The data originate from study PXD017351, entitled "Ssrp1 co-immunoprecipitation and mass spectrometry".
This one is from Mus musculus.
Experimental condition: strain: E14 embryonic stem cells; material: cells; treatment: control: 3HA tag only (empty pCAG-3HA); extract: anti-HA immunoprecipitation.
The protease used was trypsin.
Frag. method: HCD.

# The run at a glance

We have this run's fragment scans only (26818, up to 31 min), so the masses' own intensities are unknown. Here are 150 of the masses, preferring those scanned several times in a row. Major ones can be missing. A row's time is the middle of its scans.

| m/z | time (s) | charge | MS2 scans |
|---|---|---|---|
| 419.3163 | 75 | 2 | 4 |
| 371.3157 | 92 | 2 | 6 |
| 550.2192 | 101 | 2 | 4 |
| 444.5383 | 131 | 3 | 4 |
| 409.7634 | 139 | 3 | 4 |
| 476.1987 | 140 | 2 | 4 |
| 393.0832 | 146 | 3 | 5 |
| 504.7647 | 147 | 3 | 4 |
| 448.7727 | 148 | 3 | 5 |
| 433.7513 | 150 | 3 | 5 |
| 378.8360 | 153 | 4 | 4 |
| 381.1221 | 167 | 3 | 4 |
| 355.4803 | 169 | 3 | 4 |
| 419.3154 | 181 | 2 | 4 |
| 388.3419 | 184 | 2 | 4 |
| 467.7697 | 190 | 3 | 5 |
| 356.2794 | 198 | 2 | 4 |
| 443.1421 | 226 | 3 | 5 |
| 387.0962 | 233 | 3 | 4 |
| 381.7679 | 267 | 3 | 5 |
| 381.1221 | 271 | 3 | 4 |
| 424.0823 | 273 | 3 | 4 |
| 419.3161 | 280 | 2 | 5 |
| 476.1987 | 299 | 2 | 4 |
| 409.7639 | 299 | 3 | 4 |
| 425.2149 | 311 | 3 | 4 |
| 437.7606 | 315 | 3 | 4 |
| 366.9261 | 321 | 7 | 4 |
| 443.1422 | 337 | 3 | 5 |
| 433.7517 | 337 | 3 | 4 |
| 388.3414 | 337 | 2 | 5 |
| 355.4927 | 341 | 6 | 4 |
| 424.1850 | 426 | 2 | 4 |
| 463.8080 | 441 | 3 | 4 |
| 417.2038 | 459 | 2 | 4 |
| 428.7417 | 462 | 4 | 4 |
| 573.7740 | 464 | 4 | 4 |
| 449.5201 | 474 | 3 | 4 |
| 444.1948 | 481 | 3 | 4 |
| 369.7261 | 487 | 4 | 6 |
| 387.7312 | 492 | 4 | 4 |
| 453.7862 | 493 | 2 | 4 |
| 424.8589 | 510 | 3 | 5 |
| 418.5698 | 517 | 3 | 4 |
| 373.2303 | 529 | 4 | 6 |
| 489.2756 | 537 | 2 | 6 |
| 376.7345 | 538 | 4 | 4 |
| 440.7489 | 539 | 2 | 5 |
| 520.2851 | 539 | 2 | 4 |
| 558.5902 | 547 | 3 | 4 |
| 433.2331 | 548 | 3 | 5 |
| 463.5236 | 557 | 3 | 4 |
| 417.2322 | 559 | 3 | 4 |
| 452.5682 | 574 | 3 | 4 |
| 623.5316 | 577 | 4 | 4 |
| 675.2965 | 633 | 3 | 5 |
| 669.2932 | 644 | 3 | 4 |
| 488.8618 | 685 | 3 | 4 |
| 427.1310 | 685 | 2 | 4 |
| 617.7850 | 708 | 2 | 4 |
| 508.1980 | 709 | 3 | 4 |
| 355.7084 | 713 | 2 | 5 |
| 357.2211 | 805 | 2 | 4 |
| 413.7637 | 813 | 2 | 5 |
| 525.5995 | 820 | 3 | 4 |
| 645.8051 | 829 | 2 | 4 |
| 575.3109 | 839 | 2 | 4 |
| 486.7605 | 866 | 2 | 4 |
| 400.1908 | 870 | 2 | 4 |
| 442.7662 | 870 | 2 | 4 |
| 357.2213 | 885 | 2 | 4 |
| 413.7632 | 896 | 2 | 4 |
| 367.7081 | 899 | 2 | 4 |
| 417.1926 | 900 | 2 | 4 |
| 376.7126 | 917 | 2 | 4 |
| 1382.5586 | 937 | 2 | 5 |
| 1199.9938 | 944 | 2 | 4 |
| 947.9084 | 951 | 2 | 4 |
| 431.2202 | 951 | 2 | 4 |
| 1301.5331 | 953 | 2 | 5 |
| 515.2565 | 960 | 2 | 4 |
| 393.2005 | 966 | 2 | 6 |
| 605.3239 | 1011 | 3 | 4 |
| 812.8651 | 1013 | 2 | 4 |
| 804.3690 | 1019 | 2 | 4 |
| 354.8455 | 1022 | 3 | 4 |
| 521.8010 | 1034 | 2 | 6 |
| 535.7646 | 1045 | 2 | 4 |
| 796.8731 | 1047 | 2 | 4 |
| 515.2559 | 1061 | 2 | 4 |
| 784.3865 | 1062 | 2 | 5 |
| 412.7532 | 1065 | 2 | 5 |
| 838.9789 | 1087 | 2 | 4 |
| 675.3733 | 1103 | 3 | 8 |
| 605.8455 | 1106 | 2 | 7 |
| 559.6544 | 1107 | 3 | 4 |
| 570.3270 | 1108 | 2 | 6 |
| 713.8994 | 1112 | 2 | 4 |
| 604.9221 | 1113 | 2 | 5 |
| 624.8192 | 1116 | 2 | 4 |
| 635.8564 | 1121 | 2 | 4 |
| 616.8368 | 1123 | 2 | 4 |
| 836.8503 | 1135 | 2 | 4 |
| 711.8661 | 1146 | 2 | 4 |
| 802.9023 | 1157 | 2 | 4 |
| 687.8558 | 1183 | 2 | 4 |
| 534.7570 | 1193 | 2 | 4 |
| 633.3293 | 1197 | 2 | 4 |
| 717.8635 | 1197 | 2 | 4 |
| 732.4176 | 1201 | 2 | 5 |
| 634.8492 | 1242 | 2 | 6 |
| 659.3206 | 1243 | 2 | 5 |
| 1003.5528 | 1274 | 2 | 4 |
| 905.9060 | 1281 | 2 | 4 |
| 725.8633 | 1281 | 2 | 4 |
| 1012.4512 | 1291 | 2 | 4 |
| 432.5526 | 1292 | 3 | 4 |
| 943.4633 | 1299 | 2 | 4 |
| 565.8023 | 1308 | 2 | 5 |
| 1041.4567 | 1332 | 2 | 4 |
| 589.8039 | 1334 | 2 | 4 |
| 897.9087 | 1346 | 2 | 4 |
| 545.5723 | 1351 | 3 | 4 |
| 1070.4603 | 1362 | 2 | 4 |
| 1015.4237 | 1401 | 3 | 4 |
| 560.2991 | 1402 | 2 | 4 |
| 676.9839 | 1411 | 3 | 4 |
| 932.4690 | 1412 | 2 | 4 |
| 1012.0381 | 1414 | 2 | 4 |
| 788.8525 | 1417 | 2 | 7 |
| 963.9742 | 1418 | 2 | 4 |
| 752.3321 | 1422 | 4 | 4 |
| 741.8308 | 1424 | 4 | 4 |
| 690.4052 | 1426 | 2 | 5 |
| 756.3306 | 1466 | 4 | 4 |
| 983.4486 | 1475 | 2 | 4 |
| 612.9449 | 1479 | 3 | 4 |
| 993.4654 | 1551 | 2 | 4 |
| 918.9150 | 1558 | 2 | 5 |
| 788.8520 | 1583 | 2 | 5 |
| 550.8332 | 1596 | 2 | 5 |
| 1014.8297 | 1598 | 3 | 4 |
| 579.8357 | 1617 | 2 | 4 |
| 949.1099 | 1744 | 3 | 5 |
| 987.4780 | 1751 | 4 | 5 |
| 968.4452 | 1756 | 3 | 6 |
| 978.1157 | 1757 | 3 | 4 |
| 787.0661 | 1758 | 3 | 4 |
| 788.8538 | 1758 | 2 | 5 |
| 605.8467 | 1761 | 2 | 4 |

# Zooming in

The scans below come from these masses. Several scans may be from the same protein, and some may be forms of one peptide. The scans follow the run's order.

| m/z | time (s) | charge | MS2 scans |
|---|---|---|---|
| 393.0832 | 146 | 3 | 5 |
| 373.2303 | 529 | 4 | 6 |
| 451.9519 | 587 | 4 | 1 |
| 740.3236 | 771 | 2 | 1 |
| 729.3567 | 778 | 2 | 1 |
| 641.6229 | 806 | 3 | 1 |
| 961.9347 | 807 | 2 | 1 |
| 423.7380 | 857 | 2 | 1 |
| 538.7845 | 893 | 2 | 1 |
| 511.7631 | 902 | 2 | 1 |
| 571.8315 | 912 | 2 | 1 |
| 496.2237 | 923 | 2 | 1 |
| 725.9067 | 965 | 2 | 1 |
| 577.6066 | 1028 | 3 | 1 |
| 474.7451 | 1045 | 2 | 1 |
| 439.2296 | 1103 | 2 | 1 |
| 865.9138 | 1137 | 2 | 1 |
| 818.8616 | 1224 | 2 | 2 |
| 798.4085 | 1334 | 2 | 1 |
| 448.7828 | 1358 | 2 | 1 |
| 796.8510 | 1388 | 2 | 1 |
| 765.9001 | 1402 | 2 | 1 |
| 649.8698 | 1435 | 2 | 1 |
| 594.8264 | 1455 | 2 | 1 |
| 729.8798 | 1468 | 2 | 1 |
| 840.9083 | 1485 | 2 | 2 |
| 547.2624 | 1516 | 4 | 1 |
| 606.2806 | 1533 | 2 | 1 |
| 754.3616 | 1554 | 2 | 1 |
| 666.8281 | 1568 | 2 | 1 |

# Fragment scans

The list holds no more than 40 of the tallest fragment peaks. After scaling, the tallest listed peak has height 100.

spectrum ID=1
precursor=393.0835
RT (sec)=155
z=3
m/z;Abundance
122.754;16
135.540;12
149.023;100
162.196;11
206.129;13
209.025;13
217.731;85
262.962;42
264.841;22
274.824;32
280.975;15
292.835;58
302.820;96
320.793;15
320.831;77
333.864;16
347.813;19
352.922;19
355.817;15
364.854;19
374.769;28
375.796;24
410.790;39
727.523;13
Candidate: no peptide assigned

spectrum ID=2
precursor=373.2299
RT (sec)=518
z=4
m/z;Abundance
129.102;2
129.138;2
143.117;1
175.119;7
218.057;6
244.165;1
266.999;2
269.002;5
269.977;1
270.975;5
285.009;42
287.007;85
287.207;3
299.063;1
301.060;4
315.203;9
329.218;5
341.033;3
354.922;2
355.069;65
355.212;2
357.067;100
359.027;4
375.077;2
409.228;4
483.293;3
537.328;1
Candidate: unknown

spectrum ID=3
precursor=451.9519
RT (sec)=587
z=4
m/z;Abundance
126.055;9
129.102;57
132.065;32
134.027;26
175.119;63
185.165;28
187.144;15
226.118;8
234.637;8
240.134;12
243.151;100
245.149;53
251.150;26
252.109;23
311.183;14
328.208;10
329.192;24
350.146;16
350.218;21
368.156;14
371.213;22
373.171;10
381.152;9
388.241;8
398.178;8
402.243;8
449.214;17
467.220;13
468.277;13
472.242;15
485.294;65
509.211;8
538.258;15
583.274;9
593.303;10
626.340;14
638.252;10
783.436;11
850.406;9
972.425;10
Candidate: [+42.0106]-SHTVAC[+58.0055]GGGGDHSHQVR, probable, 90%
From: Protein kinase C iota type (Prkci, Q62074)
Peaks accounted for:
175.119,y1+
449.214,b4-H2O+
350.146,b6++
538.258,b5+
368.156,b3+
626.340,y5+
467.220,b4+
402.243,y3+

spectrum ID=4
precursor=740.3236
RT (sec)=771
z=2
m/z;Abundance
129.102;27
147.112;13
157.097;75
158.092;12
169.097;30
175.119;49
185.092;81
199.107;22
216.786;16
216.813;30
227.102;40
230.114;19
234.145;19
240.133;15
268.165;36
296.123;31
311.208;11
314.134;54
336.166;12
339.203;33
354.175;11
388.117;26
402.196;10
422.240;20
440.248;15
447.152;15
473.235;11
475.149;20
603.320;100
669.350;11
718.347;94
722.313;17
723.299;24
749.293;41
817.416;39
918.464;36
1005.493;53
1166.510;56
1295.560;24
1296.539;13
Candidate: SPEC[+58.0055]STVDGGSQVR, probable, 90%
From: Protein phosphatase 1 regulatory subunit 12C (Ppp1r12c, Q3UMT1)
Peaks accounted for:
603.320,y6+
718.347,y7+
185.092,b2+
157.097,a2+
1166.510,y11+
314.134,b3+
1005.493,y10+
175.119,y1+
227.102,internal PE
817.416,y8+
918.464,y9+
296.123,b3-H2O+
388.117,internal PEC[+58.0055]
1295.560,y12+
199.107,internal PE-CO
475.149,b4+
447.152,a4+
158.092,y1-NH3+

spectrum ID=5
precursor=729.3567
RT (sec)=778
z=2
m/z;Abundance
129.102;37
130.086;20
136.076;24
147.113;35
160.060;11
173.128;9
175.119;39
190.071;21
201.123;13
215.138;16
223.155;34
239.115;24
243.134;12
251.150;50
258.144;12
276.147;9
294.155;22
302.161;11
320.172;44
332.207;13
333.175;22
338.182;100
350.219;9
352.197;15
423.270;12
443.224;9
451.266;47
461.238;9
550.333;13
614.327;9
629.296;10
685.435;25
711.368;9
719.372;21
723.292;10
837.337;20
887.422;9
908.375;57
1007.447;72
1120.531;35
Candidate: VTHLVANC[+58.0055]TQGEK, probable, 90%
From: Protein ECT2 (Ect2, Q07139)
Peaks accounted for:
338.182,b3+
1007.447,y9+
908.375,y8+
251.150,internal HL
451.266,b4+
320.172,b3-H2O+
129.102,y1-H2O+
1120.531,y10+
147.113,y1+
223.155,internal HL-CO
239.115,internal TH
333.175,y3+
837.337,y7+
130.086,y1-NH3+
352.197,internal THL
550.333,b5+
201.123,b2+
423.270,a4+
258.144,y2-H2O+
629.296,y11++
723.292,y6+
350.219,internal HLV
173.128,a2+
461.238,y4+
443.224,y4-H2O+

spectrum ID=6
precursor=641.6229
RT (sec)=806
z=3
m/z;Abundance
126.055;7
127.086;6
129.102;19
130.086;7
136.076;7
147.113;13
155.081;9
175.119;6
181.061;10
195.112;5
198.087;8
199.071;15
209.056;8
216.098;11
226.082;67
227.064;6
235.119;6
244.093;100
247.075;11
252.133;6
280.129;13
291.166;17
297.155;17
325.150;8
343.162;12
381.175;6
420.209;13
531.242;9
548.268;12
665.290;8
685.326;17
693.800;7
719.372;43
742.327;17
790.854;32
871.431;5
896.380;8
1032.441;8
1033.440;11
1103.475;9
Candidate: ENVPPGPEAC[+58.0055]SVHQEGSK, probable, 90%
From: LIM domain and actin-binding protein 1 (Lima1, Q9ERG0)
Peaks accounted for:
244.093,b2+
226.082,b2-H2O+
790.854,y15++
129.102,y1-H2O+
685.326,y6+
291.166,y3+
742.327,y14++
147.113,y1+
420.209,y4+
548.268,y5+
343.162,b3+
216.098,a2+
155.081,internal PG
1103.475,y10+
531.242,y5-NH3+
1032.441,y9+
325.150,b3-H2O+
665.290,y12++
130.086,y1-NH3+
693.800,y13++
227.064,b2-NH3+
381.175,internal PGPE
252.133,internal PPG
127.086,internal PG-CO
871.431,y8+
195.112,internal PP

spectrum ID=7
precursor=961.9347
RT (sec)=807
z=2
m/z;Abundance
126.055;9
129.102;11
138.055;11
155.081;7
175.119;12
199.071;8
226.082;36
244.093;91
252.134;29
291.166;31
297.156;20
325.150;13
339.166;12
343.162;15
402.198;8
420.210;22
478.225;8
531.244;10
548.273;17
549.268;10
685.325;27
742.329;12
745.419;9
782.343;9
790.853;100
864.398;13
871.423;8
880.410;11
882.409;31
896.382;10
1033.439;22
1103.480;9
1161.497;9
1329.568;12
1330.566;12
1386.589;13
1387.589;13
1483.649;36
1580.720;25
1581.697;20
Same neutral mass as scan 6, at another charge and at about the same time. The peaks in common include that scan's y3+, y4+, y5+, y6+, y8+, y10+, y14++ and y15++.
Candidate: ENVPPGPEAC[+58.0055]SVHQEGSK, probable, 90%
From: LIM domain and actin-binding protein 1 (Lima1, Q9ERG0)
Peaks accounted for:
790.853,y15++
244.093,b2+
226.082,b2-H2O+
1483.649,y14+
291.166,y3+
252.134,internal PPG
685.325,y6+
420.210,y4+
548.273,y5+
343.162,b3+
1387.589,y13+ M+1
325.150,b3-H2O+
1386.589,y13+
742.329,y14++
1330.566,y12+ M+1
1329.568,y12+
129.102,y1-H2O+
549.268,internal PPGPEA
531.244,y5-NH3+
1103.480,y10+
782.343,y15-NH3++
402.198,y4-H2O+
871.423,y8+
155.081,internal PG

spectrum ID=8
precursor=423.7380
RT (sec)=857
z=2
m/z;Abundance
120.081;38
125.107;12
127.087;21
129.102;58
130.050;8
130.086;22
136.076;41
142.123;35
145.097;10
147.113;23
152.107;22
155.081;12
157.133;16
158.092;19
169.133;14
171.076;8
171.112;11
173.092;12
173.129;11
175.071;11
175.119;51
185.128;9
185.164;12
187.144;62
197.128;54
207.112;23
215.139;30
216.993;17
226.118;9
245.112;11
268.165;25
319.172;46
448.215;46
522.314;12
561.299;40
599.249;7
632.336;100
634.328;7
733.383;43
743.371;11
Candidate: LTALEGSR, secure, 99%
From: LLGL scribble cell polarity complex component 2 (Llgl2, Q3TJ91)
Peaks accounted for:
632.336,y6+
187.144,a2+
197.128,b2-H2O+
175.119,y1+
319.172,y3+
448.215,y4+
733.383,y7+
561.299,y5+
215.139,b2+
268.165,b3-H2O+
158.092,y1-NH3+
157.133,internal AL-CO
173.092,internal TA
155.081,internal TA-H2O
145.097,internal TA-CO
185.128,internal AL

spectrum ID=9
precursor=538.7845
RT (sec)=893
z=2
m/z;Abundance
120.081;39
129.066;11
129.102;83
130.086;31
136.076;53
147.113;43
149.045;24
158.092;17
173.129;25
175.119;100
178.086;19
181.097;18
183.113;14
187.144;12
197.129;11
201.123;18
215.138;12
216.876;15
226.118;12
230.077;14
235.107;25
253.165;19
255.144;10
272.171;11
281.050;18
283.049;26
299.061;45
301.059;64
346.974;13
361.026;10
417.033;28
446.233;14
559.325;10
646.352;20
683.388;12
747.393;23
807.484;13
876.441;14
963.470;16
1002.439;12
Candidate: LSETSIK(fo)DR, probable, 90%
From: LIM domain and actin-binding protein 1 (Lima1, Q9ERG0)
Peaks accounted for:
175.119,y1+
173.129,a2+
747.393,y6+
646.352,y5+
201.123,b2+
158.092,y1-NH3+
963.470,y8+
183.113,b2-H2O+
446.233,y3+
876.441,y7+
559.325,y4+

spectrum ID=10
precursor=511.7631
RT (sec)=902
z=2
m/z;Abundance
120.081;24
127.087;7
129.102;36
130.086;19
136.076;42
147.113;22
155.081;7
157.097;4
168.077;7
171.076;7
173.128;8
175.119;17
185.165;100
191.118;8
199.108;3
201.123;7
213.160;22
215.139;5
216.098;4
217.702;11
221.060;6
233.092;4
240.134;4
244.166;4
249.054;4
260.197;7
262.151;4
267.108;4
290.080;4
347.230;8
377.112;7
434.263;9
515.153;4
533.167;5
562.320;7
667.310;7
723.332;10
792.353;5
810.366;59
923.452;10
Candidate: VLSC[+58.0055]QSSLK, probable, 90%
From: Sal-like protein 4 (Sall4, Q8BX22)
Peaks accounted for:
185.165,a2+
810.366,y7+
129.102,y1-H2O+
213.160,b2+
147.113,y1+
130.086,y1-NH3+
923.452,y8+
723.332,y6+
434.263,y4+
173.128,internal LS-CO
347.230,y3+
377.112,internal SC[+58.0055]Q
260.197,y2+
201.123,internal LS
562.320,y5+
221.060,internal SC[+58.0055]-CO
792.353,y7-H2O+
249.054,internal SC[+58.0055]
216.098,internal QS
290.080,internal C[+58.0055]Q

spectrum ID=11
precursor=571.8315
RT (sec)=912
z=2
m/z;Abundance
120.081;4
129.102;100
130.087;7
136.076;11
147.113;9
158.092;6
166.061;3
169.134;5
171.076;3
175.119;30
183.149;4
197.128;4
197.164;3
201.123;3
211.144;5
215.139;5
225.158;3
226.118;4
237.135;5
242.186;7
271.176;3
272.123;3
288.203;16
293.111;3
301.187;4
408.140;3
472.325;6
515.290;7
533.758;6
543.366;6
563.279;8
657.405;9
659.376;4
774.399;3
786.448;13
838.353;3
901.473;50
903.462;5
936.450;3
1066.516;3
Candidate: LKDENAALIR, secure, 99%
From: Protein phosphatase 1 regulatory subunit 12C (Ppp1r12c, Q3UMT1)
Peaks accounted for:
901.473,y8+
175.119,y1+
288.203,y2+
786.448,y7+
657.405,y6+
242.186,b2+
515.290,y9++
158.092,y1-NH3+
543.366,y5+
472.325,y4+
225.158,b2-NH3+
271.176,y2-NH3+

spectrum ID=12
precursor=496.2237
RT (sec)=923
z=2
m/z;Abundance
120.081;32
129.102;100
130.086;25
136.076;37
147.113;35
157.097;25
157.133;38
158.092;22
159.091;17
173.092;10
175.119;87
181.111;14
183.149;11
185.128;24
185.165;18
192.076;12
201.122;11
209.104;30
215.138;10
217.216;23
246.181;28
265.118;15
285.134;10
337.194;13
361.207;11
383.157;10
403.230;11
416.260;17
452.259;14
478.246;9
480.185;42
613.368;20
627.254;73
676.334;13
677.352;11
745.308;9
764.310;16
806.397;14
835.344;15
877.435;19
Candidate: GVAHFGSC[+58.0055]R, favoured, 80% or other, outside chance, 20%
From: LLGL scribble cell polarity complex component 2 (Llgl2, Q3TJ91), if the peptide is right
Peaks accounted for:
129.102,a2+
175.119,y1+
627.254,y5+
480.185,y4+
120.081,imm. F
209.104,internal AH
157.097,b2+
158.092,y1-NH3+
764.310,y6+
835.344,y7+
285.134,internal HF

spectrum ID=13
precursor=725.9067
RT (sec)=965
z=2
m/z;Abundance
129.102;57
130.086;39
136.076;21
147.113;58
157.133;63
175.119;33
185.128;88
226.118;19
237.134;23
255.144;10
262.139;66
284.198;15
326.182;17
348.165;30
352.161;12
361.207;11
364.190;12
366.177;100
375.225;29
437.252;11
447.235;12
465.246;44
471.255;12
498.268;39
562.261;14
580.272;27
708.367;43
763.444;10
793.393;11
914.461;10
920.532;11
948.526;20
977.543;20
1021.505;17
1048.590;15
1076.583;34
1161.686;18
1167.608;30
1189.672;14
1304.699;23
Candidate: AIVPRPEGGAQLDK, secure, 99%
From: Rho GTPase-activating protein 10 (Arhgap10, Q6Y5D8)
Peaks accounted for:
185.128,b2+
262.139,y2+
157.133,a2+
147.113,y1+
129.102,y1-H2O+
130.086,y1-NH3+
1076.583,b11+
1167.608,y11+
375.225,y3+
1304.699,b13+
948.526,b10+
1048.590,a11+
284.198,b3+
1189.672,b12+
920.532,a10+
763.444,b7+
914.461,y9+

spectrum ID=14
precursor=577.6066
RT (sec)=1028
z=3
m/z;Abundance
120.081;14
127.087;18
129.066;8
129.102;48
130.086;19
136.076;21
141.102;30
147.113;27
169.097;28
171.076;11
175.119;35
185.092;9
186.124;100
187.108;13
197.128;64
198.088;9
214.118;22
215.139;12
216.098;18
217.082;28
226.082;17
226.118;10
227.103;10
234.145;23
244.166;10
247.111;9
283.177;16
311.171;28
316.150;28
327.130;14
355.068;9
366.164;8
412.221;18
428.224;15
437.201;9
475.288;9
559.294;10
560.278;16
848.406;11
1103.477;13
Candidate: NVTDVVNTC[+58.0055]HDAGISK, probable, 90%
From: RNA-splicing ligase RtcB homolog (Rtcb, Q99LF4)
Peaks accounted for:
186.124,a2+
129.102,y1-H2O+
316.150,internal VTD
147.113,y1+
234.145,y2+
214.118,b2+
130.086,y1-NH3+
1103.477,y10+
475.288,y5+

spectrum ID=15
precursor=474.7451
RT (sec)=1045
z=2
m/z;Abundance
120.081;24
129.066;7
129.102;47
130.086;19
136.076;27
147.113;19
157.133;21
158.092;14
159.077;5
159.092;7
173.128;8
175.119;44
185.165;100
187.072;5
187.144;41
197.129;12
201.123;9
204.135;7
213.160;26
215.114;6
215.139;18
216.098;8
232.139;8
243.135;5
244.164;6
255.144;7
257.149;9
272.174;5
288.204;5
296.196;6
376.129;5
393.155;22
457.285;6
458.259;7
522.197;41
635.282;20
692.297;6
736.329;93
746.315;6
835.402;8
Candidate: LVTIEC[+58.0055]GR, probable, 90%
From: Protein kinase C iota type (Prkci, Q62074)
Peaks accounted for:
185.165,a2+
736.329,y6+
175.119,y1+
522.197,y4+
187.144,internal TI-CO
213.160,b2+
393.155,y3+
635.282,y5+
215.139,internal TI
158.092,y1-NH3+
197.129,internal TI-H2O
201.123,internal VT
232.139,y2+
173.128,internal VT-CO
835.402,y7+
296.196,b3-H2O+
215.114,y2-NH3+
243.135,internal IE
376.129,y3-NH3+

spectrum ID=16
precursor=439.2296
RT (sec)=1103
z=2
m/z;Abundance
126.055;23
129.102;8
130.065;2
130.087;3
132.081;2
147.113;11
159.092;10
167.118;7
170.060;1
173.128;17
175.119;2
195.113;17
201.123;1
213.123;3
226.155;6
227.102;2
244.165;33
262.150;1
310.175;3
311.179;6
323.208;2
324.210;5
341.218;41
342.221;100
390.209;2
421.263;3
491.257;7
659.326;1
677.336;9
Candidate: SLWTQSR, probable, 90%
From: LIM domain and actin-binding protein 1 (Lima1, Q9ERG0)
Peaks accounted for:
173.128,a2+
159.092,imm. W
677.336,y5+
491.257,y4+
175.119,y1+
390.209,y3+
262.150,y2+
659.326,y5-H2O+
201.123,b2+

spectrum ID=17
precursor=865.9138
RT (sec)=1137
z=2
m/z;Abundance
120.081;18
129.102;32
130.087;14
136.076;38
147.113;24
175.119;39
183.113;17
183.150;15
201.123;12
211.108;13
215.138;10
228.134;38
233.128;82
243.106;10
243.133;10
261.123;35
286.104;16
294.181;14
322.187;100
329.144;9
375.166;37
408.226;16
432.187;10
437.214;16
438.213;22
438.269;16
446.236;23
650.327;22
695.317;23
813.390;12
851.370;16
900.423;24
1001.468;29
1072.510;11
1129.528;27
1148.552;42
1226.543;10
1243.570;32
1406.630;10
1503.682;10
Candidate: INPYNGATSYNQNFK, secure, 99%
From: a variant or close relative of Immunoglobulin heavy variable 1-37 (Ighv1-37, A0A0A6YW32)
Peaks accounted for:
233.128,internal PY-CO
228.134,b2+
136.076,imm. Y
375.166,internal NPY
261.123,internal PY
1243.570,y11+
129.102,y1-H2O+
1001.468,y8+
1129.528,y10+
147.113,y1+
900.423,y7+
650.327,y5+
120.081,imm. F
408.226,y3+
294.181,y2+
130.087,y1-NH3+
211.108,b2-NH3+
813.390,y6+
1072.510,y9+
1503.682,y13+
432.187,internal PYNG
1226.543,y11-NH3+
1406.630,y12+

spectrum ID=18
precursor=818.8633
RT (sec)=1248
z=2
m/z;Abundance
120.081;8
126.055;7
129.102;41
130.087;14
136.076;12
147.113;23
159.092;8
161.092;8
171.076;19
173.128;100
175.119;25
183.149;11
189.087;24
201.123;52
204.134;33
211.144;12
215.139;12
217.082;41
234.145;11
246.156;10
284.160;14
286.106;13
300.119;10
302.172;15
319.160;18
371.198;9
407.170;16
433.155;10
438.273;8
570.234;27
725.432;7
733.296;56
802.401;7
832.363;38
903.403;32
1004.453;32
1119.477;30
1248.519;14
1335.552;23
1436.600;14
Candidate: SLTSEDTAVYYC[+58.0055]AR, probable, 90%
From: Immunoglobulin heavy variable V1-18 (Ighv1-18, A0A0A6YXN4)
Peaks accounted for:
173.128,a2+
733.296,y5+
201.123,b2+
217.082,internal SE
832.363,y6+
1004.453,y8+
903.403,y7+
1119.477,y9+
570.234,y4+
175.119,y1+
189.087,internal TS
1335.552,y11+
171.076,internal TS-H2O
407.170,y3+
302.172,b3+
284.160,b3-H2O+
1248.519,y10+
1436.600,y12+
215.139,internal LT
136.076,imm. Y
433.155,internal TSED
246.156,y2+
161.092,internal TS-CO

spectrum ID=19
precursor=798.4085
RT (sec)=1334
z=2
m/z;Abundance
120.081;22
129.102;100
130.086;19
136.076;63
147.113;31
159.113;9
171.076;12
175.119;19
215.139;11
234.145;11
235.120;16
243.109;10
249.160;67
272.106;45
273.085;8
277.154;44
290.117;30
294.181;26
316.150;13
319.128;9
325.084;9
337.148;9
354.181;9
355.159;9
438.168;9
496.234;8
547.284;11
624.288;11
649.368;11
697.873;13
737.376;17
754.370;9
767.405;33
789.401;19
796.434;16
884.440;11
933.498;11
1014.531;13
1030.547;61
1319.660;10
Candidate: IYC[+58.0055]KPHFNQLFK, probable, 90%
From: LIM domain and actin-binding protein 1 (Lima1, Q9ERG0)
Peaks accounted for:
129.102,y1-H2O+
249.160,a2+
136.076,imm. Y
1030.547,y8+
277.154,b2+
147.113,y1+
290.117,internal C[+58.0055]K
294.181,y2+
120.081,imm. F
130.086,y1-NH3+
789.401,precursor-H2O++
737.376,internal PHFNQL
235.120,internal PH
796.434,y6+
624.288,internal PHFNQ
933.498,y7+
649.368,y5+
243.109,internal NQ
1319.660,y10+
438.168,b3+
325.084,internal YC[+58.0055]

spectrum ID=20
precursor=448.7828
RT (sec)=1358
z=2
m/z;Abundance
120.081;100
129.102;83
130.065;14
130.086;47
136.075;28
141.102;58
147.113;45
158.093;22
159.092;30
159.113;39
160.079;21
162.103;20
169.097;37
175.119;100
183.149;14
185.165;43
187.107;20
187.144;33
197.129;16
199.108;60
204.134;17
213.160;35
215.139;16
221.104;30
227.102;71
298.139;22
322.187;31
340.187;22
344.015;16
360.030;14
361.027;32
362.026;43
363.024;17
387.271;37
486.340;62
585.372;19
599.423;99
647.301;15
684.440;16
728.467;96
Candidate: APELVLVR, secure, 99%
From: 1-phosphatidylinositol 4,5-bisphosphate phosphodiesterase delta-3 (Plcd3, Q8K2J0)
Peaks accounted for:
175.119,y1+
599.423,y5+
728.467,y6+
486.340,y4+
141.102,a2+
169.097,b2+
387.271,y3+
340.187,internal PEL
158.093,y1-NH3+
298.139,b3+

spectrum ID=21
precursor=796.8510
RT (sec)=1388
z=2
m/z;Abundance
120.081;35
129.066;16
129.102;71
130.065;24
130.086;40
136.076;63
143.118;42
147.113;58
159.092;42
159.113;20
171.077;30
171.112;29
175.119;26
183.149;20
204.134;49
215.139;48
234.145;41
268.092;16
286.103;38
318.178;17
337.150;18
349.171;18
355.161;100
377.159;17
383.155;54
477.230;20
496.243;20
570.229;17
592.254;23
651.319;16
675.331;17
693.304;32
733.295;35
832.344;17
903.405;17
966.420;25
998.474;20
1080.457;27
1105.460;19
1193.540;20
Candidate: SLASEDSAVYYC[+58.0055]AR, probable, 90%
From: a variant or close relative of Immunoglobulin heavy variable 1-37 (Ighv1-37, A0A0A6YW32)
Peaks accounted for:
136.076,imm. Y
733.295,y5+
175.119,y1+
1105.460,y9+
570.229,y4+
903.405,y7+

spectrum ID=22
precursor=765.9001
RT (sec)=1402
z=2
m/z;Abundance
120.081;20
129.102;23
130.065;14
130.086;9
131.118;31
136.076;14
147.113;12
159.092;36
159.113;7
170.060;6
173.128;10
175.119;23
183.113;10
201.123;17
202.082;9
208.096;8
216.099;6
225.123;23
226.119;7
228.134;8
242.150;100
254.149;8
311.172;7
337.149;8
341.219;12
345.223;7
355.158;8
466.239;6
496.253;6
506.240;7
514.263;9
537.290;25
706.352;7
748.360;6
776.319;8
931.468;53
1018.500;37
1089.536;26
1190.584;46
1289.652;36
Candidate: LQVTASPQSLC[+58.0055]GLR, probable, 90%
From: Murinoglobulin-1 (Mug1, P28665) (or a close relative)
Peaks accounted for:
242.150,b2+
931.468,y8+
1190.584,y11+
1018.500,y9+
1289.652,y12+
1089.536,y10+
225.123,b2-NH3+
175.119,y1+
201.123,internal VT
341.219,b3+
183.113,internal VT-H2O
173.128,internal VT-CO
228.134,internal QV
226.119,internal PQ
506.240,y4+
345.223,y3+
706.352,y6+
216.099,internal QS
466.239,y8++

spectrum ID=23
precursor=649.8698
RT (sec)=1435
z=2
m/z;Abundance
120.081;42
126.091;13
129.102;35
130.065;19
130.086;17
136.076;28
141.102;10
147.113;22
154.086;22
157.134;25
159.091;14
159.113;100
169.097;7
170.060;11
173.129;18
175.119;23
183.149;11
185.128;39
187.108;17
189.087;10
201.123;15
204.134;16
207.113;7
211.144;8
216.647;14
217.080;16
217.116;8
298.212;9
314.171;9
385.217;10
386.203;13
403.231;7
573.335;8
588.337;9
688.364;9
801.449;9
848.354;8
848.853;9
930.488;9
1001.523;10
Candidate: LALAELDAVQQK, secure, 99%
From: Hyaluronan mediated motility receptor (Hmmr, Q00547)
Peaks accounted for:
185.128,b2+
129.102,y1-H2O+
157.134,a2+
147.113,y1+
130.086,y1-NH3+
386.203,y3-NH3+
1001.523,y9+
385.217,y3-H2O+
801.449,y7+
688.364,y6+
930.488,y8+
314.171,internal LAE
298.212,b3+
573.335,y5+
403.231,y3+

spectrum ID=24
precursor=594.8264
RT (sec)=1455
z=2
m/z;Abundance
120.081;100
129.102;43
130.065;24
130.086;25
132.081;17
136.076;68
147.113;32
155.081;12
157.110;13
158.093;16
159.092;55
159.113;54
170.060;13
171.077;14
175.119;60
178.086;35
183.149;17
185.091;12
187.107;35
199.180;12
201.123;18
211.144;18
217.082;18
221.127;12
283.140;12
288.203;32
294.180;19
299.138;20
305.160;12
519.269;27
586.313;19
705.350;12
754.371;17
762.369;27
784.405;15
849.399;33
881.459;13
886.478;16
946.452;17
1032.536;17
Candidate: RPELEEIFR, probable, 90%
From: 1-phosphatidylinositol 4,5-bisphosphate phosphodiesterase delta-3 (Plcd3, Q8K2J0)
Peaks accounted for:
120.081,imm. F
175.119,y1+
586.313,precursor-NH3++
754.371,b6+
1032.536,y8+
158.093,y1-NH3+
157.110,y1-H2O+
305.160,y2-NH3+

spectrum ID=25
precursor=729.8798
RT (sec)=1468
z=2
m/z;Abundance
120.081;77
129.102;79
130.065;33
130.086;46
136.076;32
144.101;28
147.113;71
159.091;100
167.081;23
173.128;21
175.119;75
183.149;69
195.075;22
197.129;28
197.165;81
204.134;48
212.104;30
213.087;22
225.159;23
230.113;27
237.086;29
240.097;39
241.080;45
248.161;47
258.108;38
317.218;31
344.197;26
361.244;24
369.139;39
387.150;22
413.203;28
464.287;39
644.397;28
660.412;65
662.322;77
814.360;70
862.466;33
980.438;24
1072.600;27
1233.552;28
Candidate: QEEPISDPVFLGK, secure, 99%
From: Zinc finger and SCAN domain containing protein 4D (Zscan4d, A7KBS4)
Peaks accounted for:
129.102,y1-H2O+
120.081,imm. F
147.113,y1+
660.412,y6+
204.134,y2+
130.086,y1-NH3+
241.080,b2-NH3+
369.139,b3-H2O+
240.097,b2-H2O+
464.287,y4+
258.108,b2+
862.466,y8+
317.218,y3+
413.203,internal PISD
1072.600,y10+
230.113,a2+
344.197,internal PVF
387.150,b3+

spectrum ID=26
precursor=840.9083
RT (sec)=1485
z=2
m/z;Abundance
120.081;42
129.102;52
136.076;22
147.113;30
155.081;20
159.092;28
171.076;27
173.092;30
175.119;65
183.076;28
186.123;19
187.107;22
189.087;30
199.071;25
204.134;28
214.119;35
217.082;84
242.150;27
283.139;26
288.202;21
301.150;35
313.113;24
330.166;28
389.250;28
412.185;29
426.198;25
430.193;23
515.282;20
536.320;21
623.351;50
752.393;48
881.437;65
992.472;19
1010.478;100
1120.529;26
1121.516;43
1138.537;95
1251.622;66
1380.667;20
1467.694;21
Candidate: GGVSELQEEESFTLR, secure, 99%
From: LLGL scribble cell polarity complex component 2 (Llgl2, Q3TJ91)
Peaks accounted for:
1010.478,y8+
1138.537,y9+
217.082,internal SE
1251.622,y10+
175.119,y1+
881.437,y7+
623.351,y5+
752.393,y6+
1121.516,y9-NH3+
120.081,imm. F
214.119,b3+
301.150,b4+
189.087,internal SE-CO
412.185,b5-H2O+
389.250,y3+
330.166,internal SEL
242.150,internal LQ
283.139,b4-H2O+
1120.529,y9-H2O+
199.071,internal SE-H2O
430.193,b5+
187.107,internal VS
536.320,y4+
288.202,y2+
1467.694,y12+
1380.667,y11+
186.123,a3+
992.472,y8-H2O+

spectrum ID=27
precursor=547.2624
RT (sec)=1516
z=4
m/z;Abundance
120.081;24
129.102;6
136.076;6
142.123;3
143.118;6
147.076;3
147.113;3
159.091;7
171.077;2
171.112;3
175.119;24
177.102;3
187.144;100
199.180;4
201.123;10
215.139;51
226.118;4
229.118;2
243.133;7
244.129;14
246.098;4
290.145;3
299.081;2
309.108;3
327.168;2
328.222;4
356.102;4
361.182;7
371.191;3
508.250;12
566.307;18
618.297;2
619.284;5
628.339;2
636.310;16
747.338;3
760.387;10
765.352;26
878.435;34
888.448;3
Candidate: LGC[+58.0055]HPQTGFADIQGHPFFR, probable, 90%
From: Protein kinase C iota type (Prkci, Q62074)
Peaks accounted for:
175.119,y1+
120.081,imm. F
566.307,y4+
760.387,y6+
143.118,a2+
888.448,y7+
171.112,b2+

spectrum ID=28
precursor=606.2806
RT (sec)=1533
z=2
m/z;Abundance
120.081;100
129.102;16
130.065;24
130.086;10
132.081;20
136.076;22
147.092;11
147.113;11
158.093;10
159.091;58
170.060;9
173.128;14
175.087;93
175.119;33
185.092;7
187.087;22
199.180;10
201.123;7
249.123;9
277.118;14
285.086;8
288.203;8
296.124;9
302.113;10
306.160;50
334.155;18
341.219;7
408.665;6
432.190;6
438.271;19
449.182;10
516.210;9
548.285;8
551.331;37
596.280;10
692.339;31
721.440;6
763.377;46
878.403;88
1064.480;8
Candidate: FWDASGVC[+58.0055]LR, probable, 90%
From: LLGL scribble cell polarity complex component 2 (Llgl2, Q3TJ91)
Peaks accounted for:
120.081,imm. F
878.403,y8+
159.091,imm. W
306.160,a2+
763.377,y7+
175.119,y1+
692.339,y6+
334.155,b2+
302.113,internal WD
449.182,b3+
158.093,y1-NH3+
548.285,y4+
1064.480,y9+
288.203,y2+
432.190,y3-NH3+

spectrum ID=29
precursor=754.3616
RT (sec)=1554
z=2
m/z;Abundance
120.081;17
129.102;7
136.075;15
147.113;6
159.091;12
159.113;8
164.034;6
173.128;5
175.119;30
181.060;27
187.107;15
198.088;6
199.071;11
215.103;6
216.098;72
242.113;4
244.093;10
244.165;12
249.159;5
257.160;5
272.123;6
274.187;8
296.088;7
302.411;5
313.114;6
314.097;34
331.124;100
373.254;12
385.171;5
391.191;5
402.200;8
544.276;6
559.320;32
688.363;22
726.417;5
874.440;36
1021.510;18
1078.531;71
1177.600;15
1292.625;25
Candidate: SQDVGFWEGEVVR, secure, 99%
From: LIM domain and actin-binding protein 1 (Lima1, Q9ERG0)
Peaks accounted for:
331.124,b3+
216.098,b2+
1078.531,y9+
874.440,y7+
314.097,b3-NH3+
559.320,y5+
175.119,y1+
1292.625,y11+
688.363,y6+
1021.510,y8+
120.081,imm. F
187.107,internal DV-CO
1177.600,y10+
373.254,y3+
159.091,imm. W
199.071,b2-NH3+
244.093,internal QD
274.187,y2+
272.123,internal DVG
198.088,b2-H2O+
313.114,b3-H2O+
215.103,internal DV
257.160,y2-NH3+

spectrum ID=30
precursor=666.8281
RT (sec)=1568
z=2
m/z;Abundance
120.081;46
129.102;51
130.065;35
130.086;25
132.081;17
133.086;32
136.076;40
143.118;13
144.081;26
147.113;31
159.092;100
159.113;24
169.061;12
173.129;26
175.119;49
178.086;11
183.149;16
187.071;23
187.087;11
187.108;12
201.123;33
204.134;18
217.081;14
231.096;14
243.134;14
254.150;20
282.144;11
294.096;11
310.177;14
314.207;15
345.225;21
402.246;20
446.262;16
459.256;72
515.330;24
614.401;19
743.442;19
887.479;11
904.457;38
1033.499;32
Candidate: EGIEC[+58.0055]EVINLR, probable, 90%
From: Pyruvate dehydrogenase E1 component subunit beta, mitochondrial (Pdhb, Q9D051)
Peaks accounted for:
175.119,y1+
904.457,y7+
1033.499,y8+
515.330,y4+
187.071,b2+
402.246,y3+
743.442,y6+
614.401,y5+
169.061,b2-H2O+
282.144,b3-H2O+

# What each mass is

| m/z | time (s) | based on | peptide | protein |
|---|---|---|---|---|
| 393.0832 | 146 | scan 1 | unassigned | - |
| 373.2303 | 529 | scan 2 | unassigned | - |
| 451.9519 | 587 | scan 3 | [+42.0106]-SHTVAC[+58.0055]GGGGDHSHQVR | Prkci |
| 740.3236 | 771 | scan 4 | SPEC[+58.0055]STVDGGSQVR | Ppp1r12c |
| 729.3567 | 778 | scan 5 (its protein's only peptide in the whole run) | VTHLVANC[+58.0055]TQGEK | Ect2 (rests on one peptide) |
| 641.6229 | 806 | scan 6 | ENVPPGPEAC[+58.0055]SVHQEGSK | Lima1 |
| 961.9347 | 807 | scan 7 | ENVPPGPEAC[+58.0055]SVHQEGSK | Lima1 |
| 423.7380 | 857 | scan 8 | LTALEGSR | Llgl2 |
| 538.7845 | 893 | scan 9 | LSETSIK(fo)DR | Lima1 |
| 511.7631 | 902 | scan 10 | VLSC[+58.0055]QSSLK | Sall4 |
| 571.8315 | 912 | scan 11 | LKDENAALIR | Ppp1r12c |
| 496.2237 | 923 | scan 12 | GVAHFGSC[+58.0055]R (uncertain) | Llgl2, if the peptide is right |
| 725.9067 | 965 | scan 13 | AIVPRPEGGAQLDK | Arhgap10 |
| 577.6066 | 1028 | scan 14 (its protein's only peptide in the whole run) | NVTDVVNTC[+58.0055]HDAGISK | Rtcb (rests on one peptide) |
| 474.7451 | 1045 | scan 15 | LVTIEC[+58.0055]GR | Prkci |
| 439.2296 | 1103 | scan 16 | SLWTQSR | Lima1 |
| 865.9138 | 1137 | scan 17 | INPYNGATSYNQNFK | a variant or close relative of Ighv1-37 |
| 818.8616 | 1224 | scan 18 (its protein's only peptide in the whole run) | SLTSEDTAVYYC[+58.0055]AR | Ighv1-18 (rests on one peptide) |
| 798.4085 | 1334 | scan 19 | IYC[+58.0055]KPHFNQLFK | Lima1 |
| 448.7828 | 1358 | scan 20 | APELVLVR | Plcd3 |
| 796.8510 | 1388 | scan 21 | SLASEDSAVYYC[+58.0055]AR | a variant or close relative of Ighv1-37 |
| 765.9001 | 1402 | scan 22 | LQVTASPQSLC[+58.0055]GLR | Mug1 (or a close relative) |
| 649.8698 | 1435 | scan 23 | LALAELDAVQQK | Hmmr |
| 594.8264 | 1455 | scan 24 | RPELEEIFR | Plcd3 |
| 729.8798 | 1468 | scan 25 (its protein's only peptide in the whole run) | QEEPISDPVFLGK | Zscan4d (rests on one peptide) |
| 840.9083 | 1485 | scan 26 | GGVSELQEEESFTLR | Llgl2 |
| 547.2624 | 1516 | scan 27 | LGC[+58.0055]HPQTGFADIQGHPFFR | Prkci |
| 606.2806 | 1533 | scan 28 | FWDASGVC[+58.0055]LR | Llgl2 |
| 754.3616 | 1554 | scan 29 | SQDVGFWEGEVVR | Lima1 |
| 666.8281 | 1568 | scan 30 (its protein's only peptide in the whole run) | EGIEC[+58.0055]EVINLR | Pdhb (rests on one peptide) |

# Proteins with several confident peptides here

- Scans 3, 15 and 27: 3 peptides of Protein kinase C iota type (Prkci, Q62074). These scans cover residues 11-27, 185-192 and 504-522 of its 595 residues.
- Scans 4 and 11: 2 peptides of Protein phosphatase 1 regulatory subunit 12C (Ppp1r12c, Q3UMT1). These scans cover residues 647-660 and 766-775 of its 782 residues.
- Scans 6, 7, 9, 16, 19 and 29: 5 peptides of LIM domain and actin-binding protein 1 (Lima1, Q9ERG0). These scans cover residues 211-217, 262-270, 305-322, 434-445 and 720-732 of its 753 residues.
- Scans 8, 26 and 28: 3 peptides of LLGL scribble cell polarity complex component 2 (Llgl2, Q3TJ91). These scans cover residues 106-120, 449-458 and 837-844 of its 1027 residues. Scan 12 may belong here too.
- Scans 17 and 21: 2 peptides of Immunoglobulin heavy variable 1-37 (Ighv1-37, A0A0A6YW32) or of its close relatives.
- Scans 20 and 24: 2 peptides of 1-phosphatidylinositol 4,5-bisphosphate phosphodiesterase delta-3 (Plcd3, Q8K2J0). These scans cover residues 249-257 and 722-729 of its 785 residues.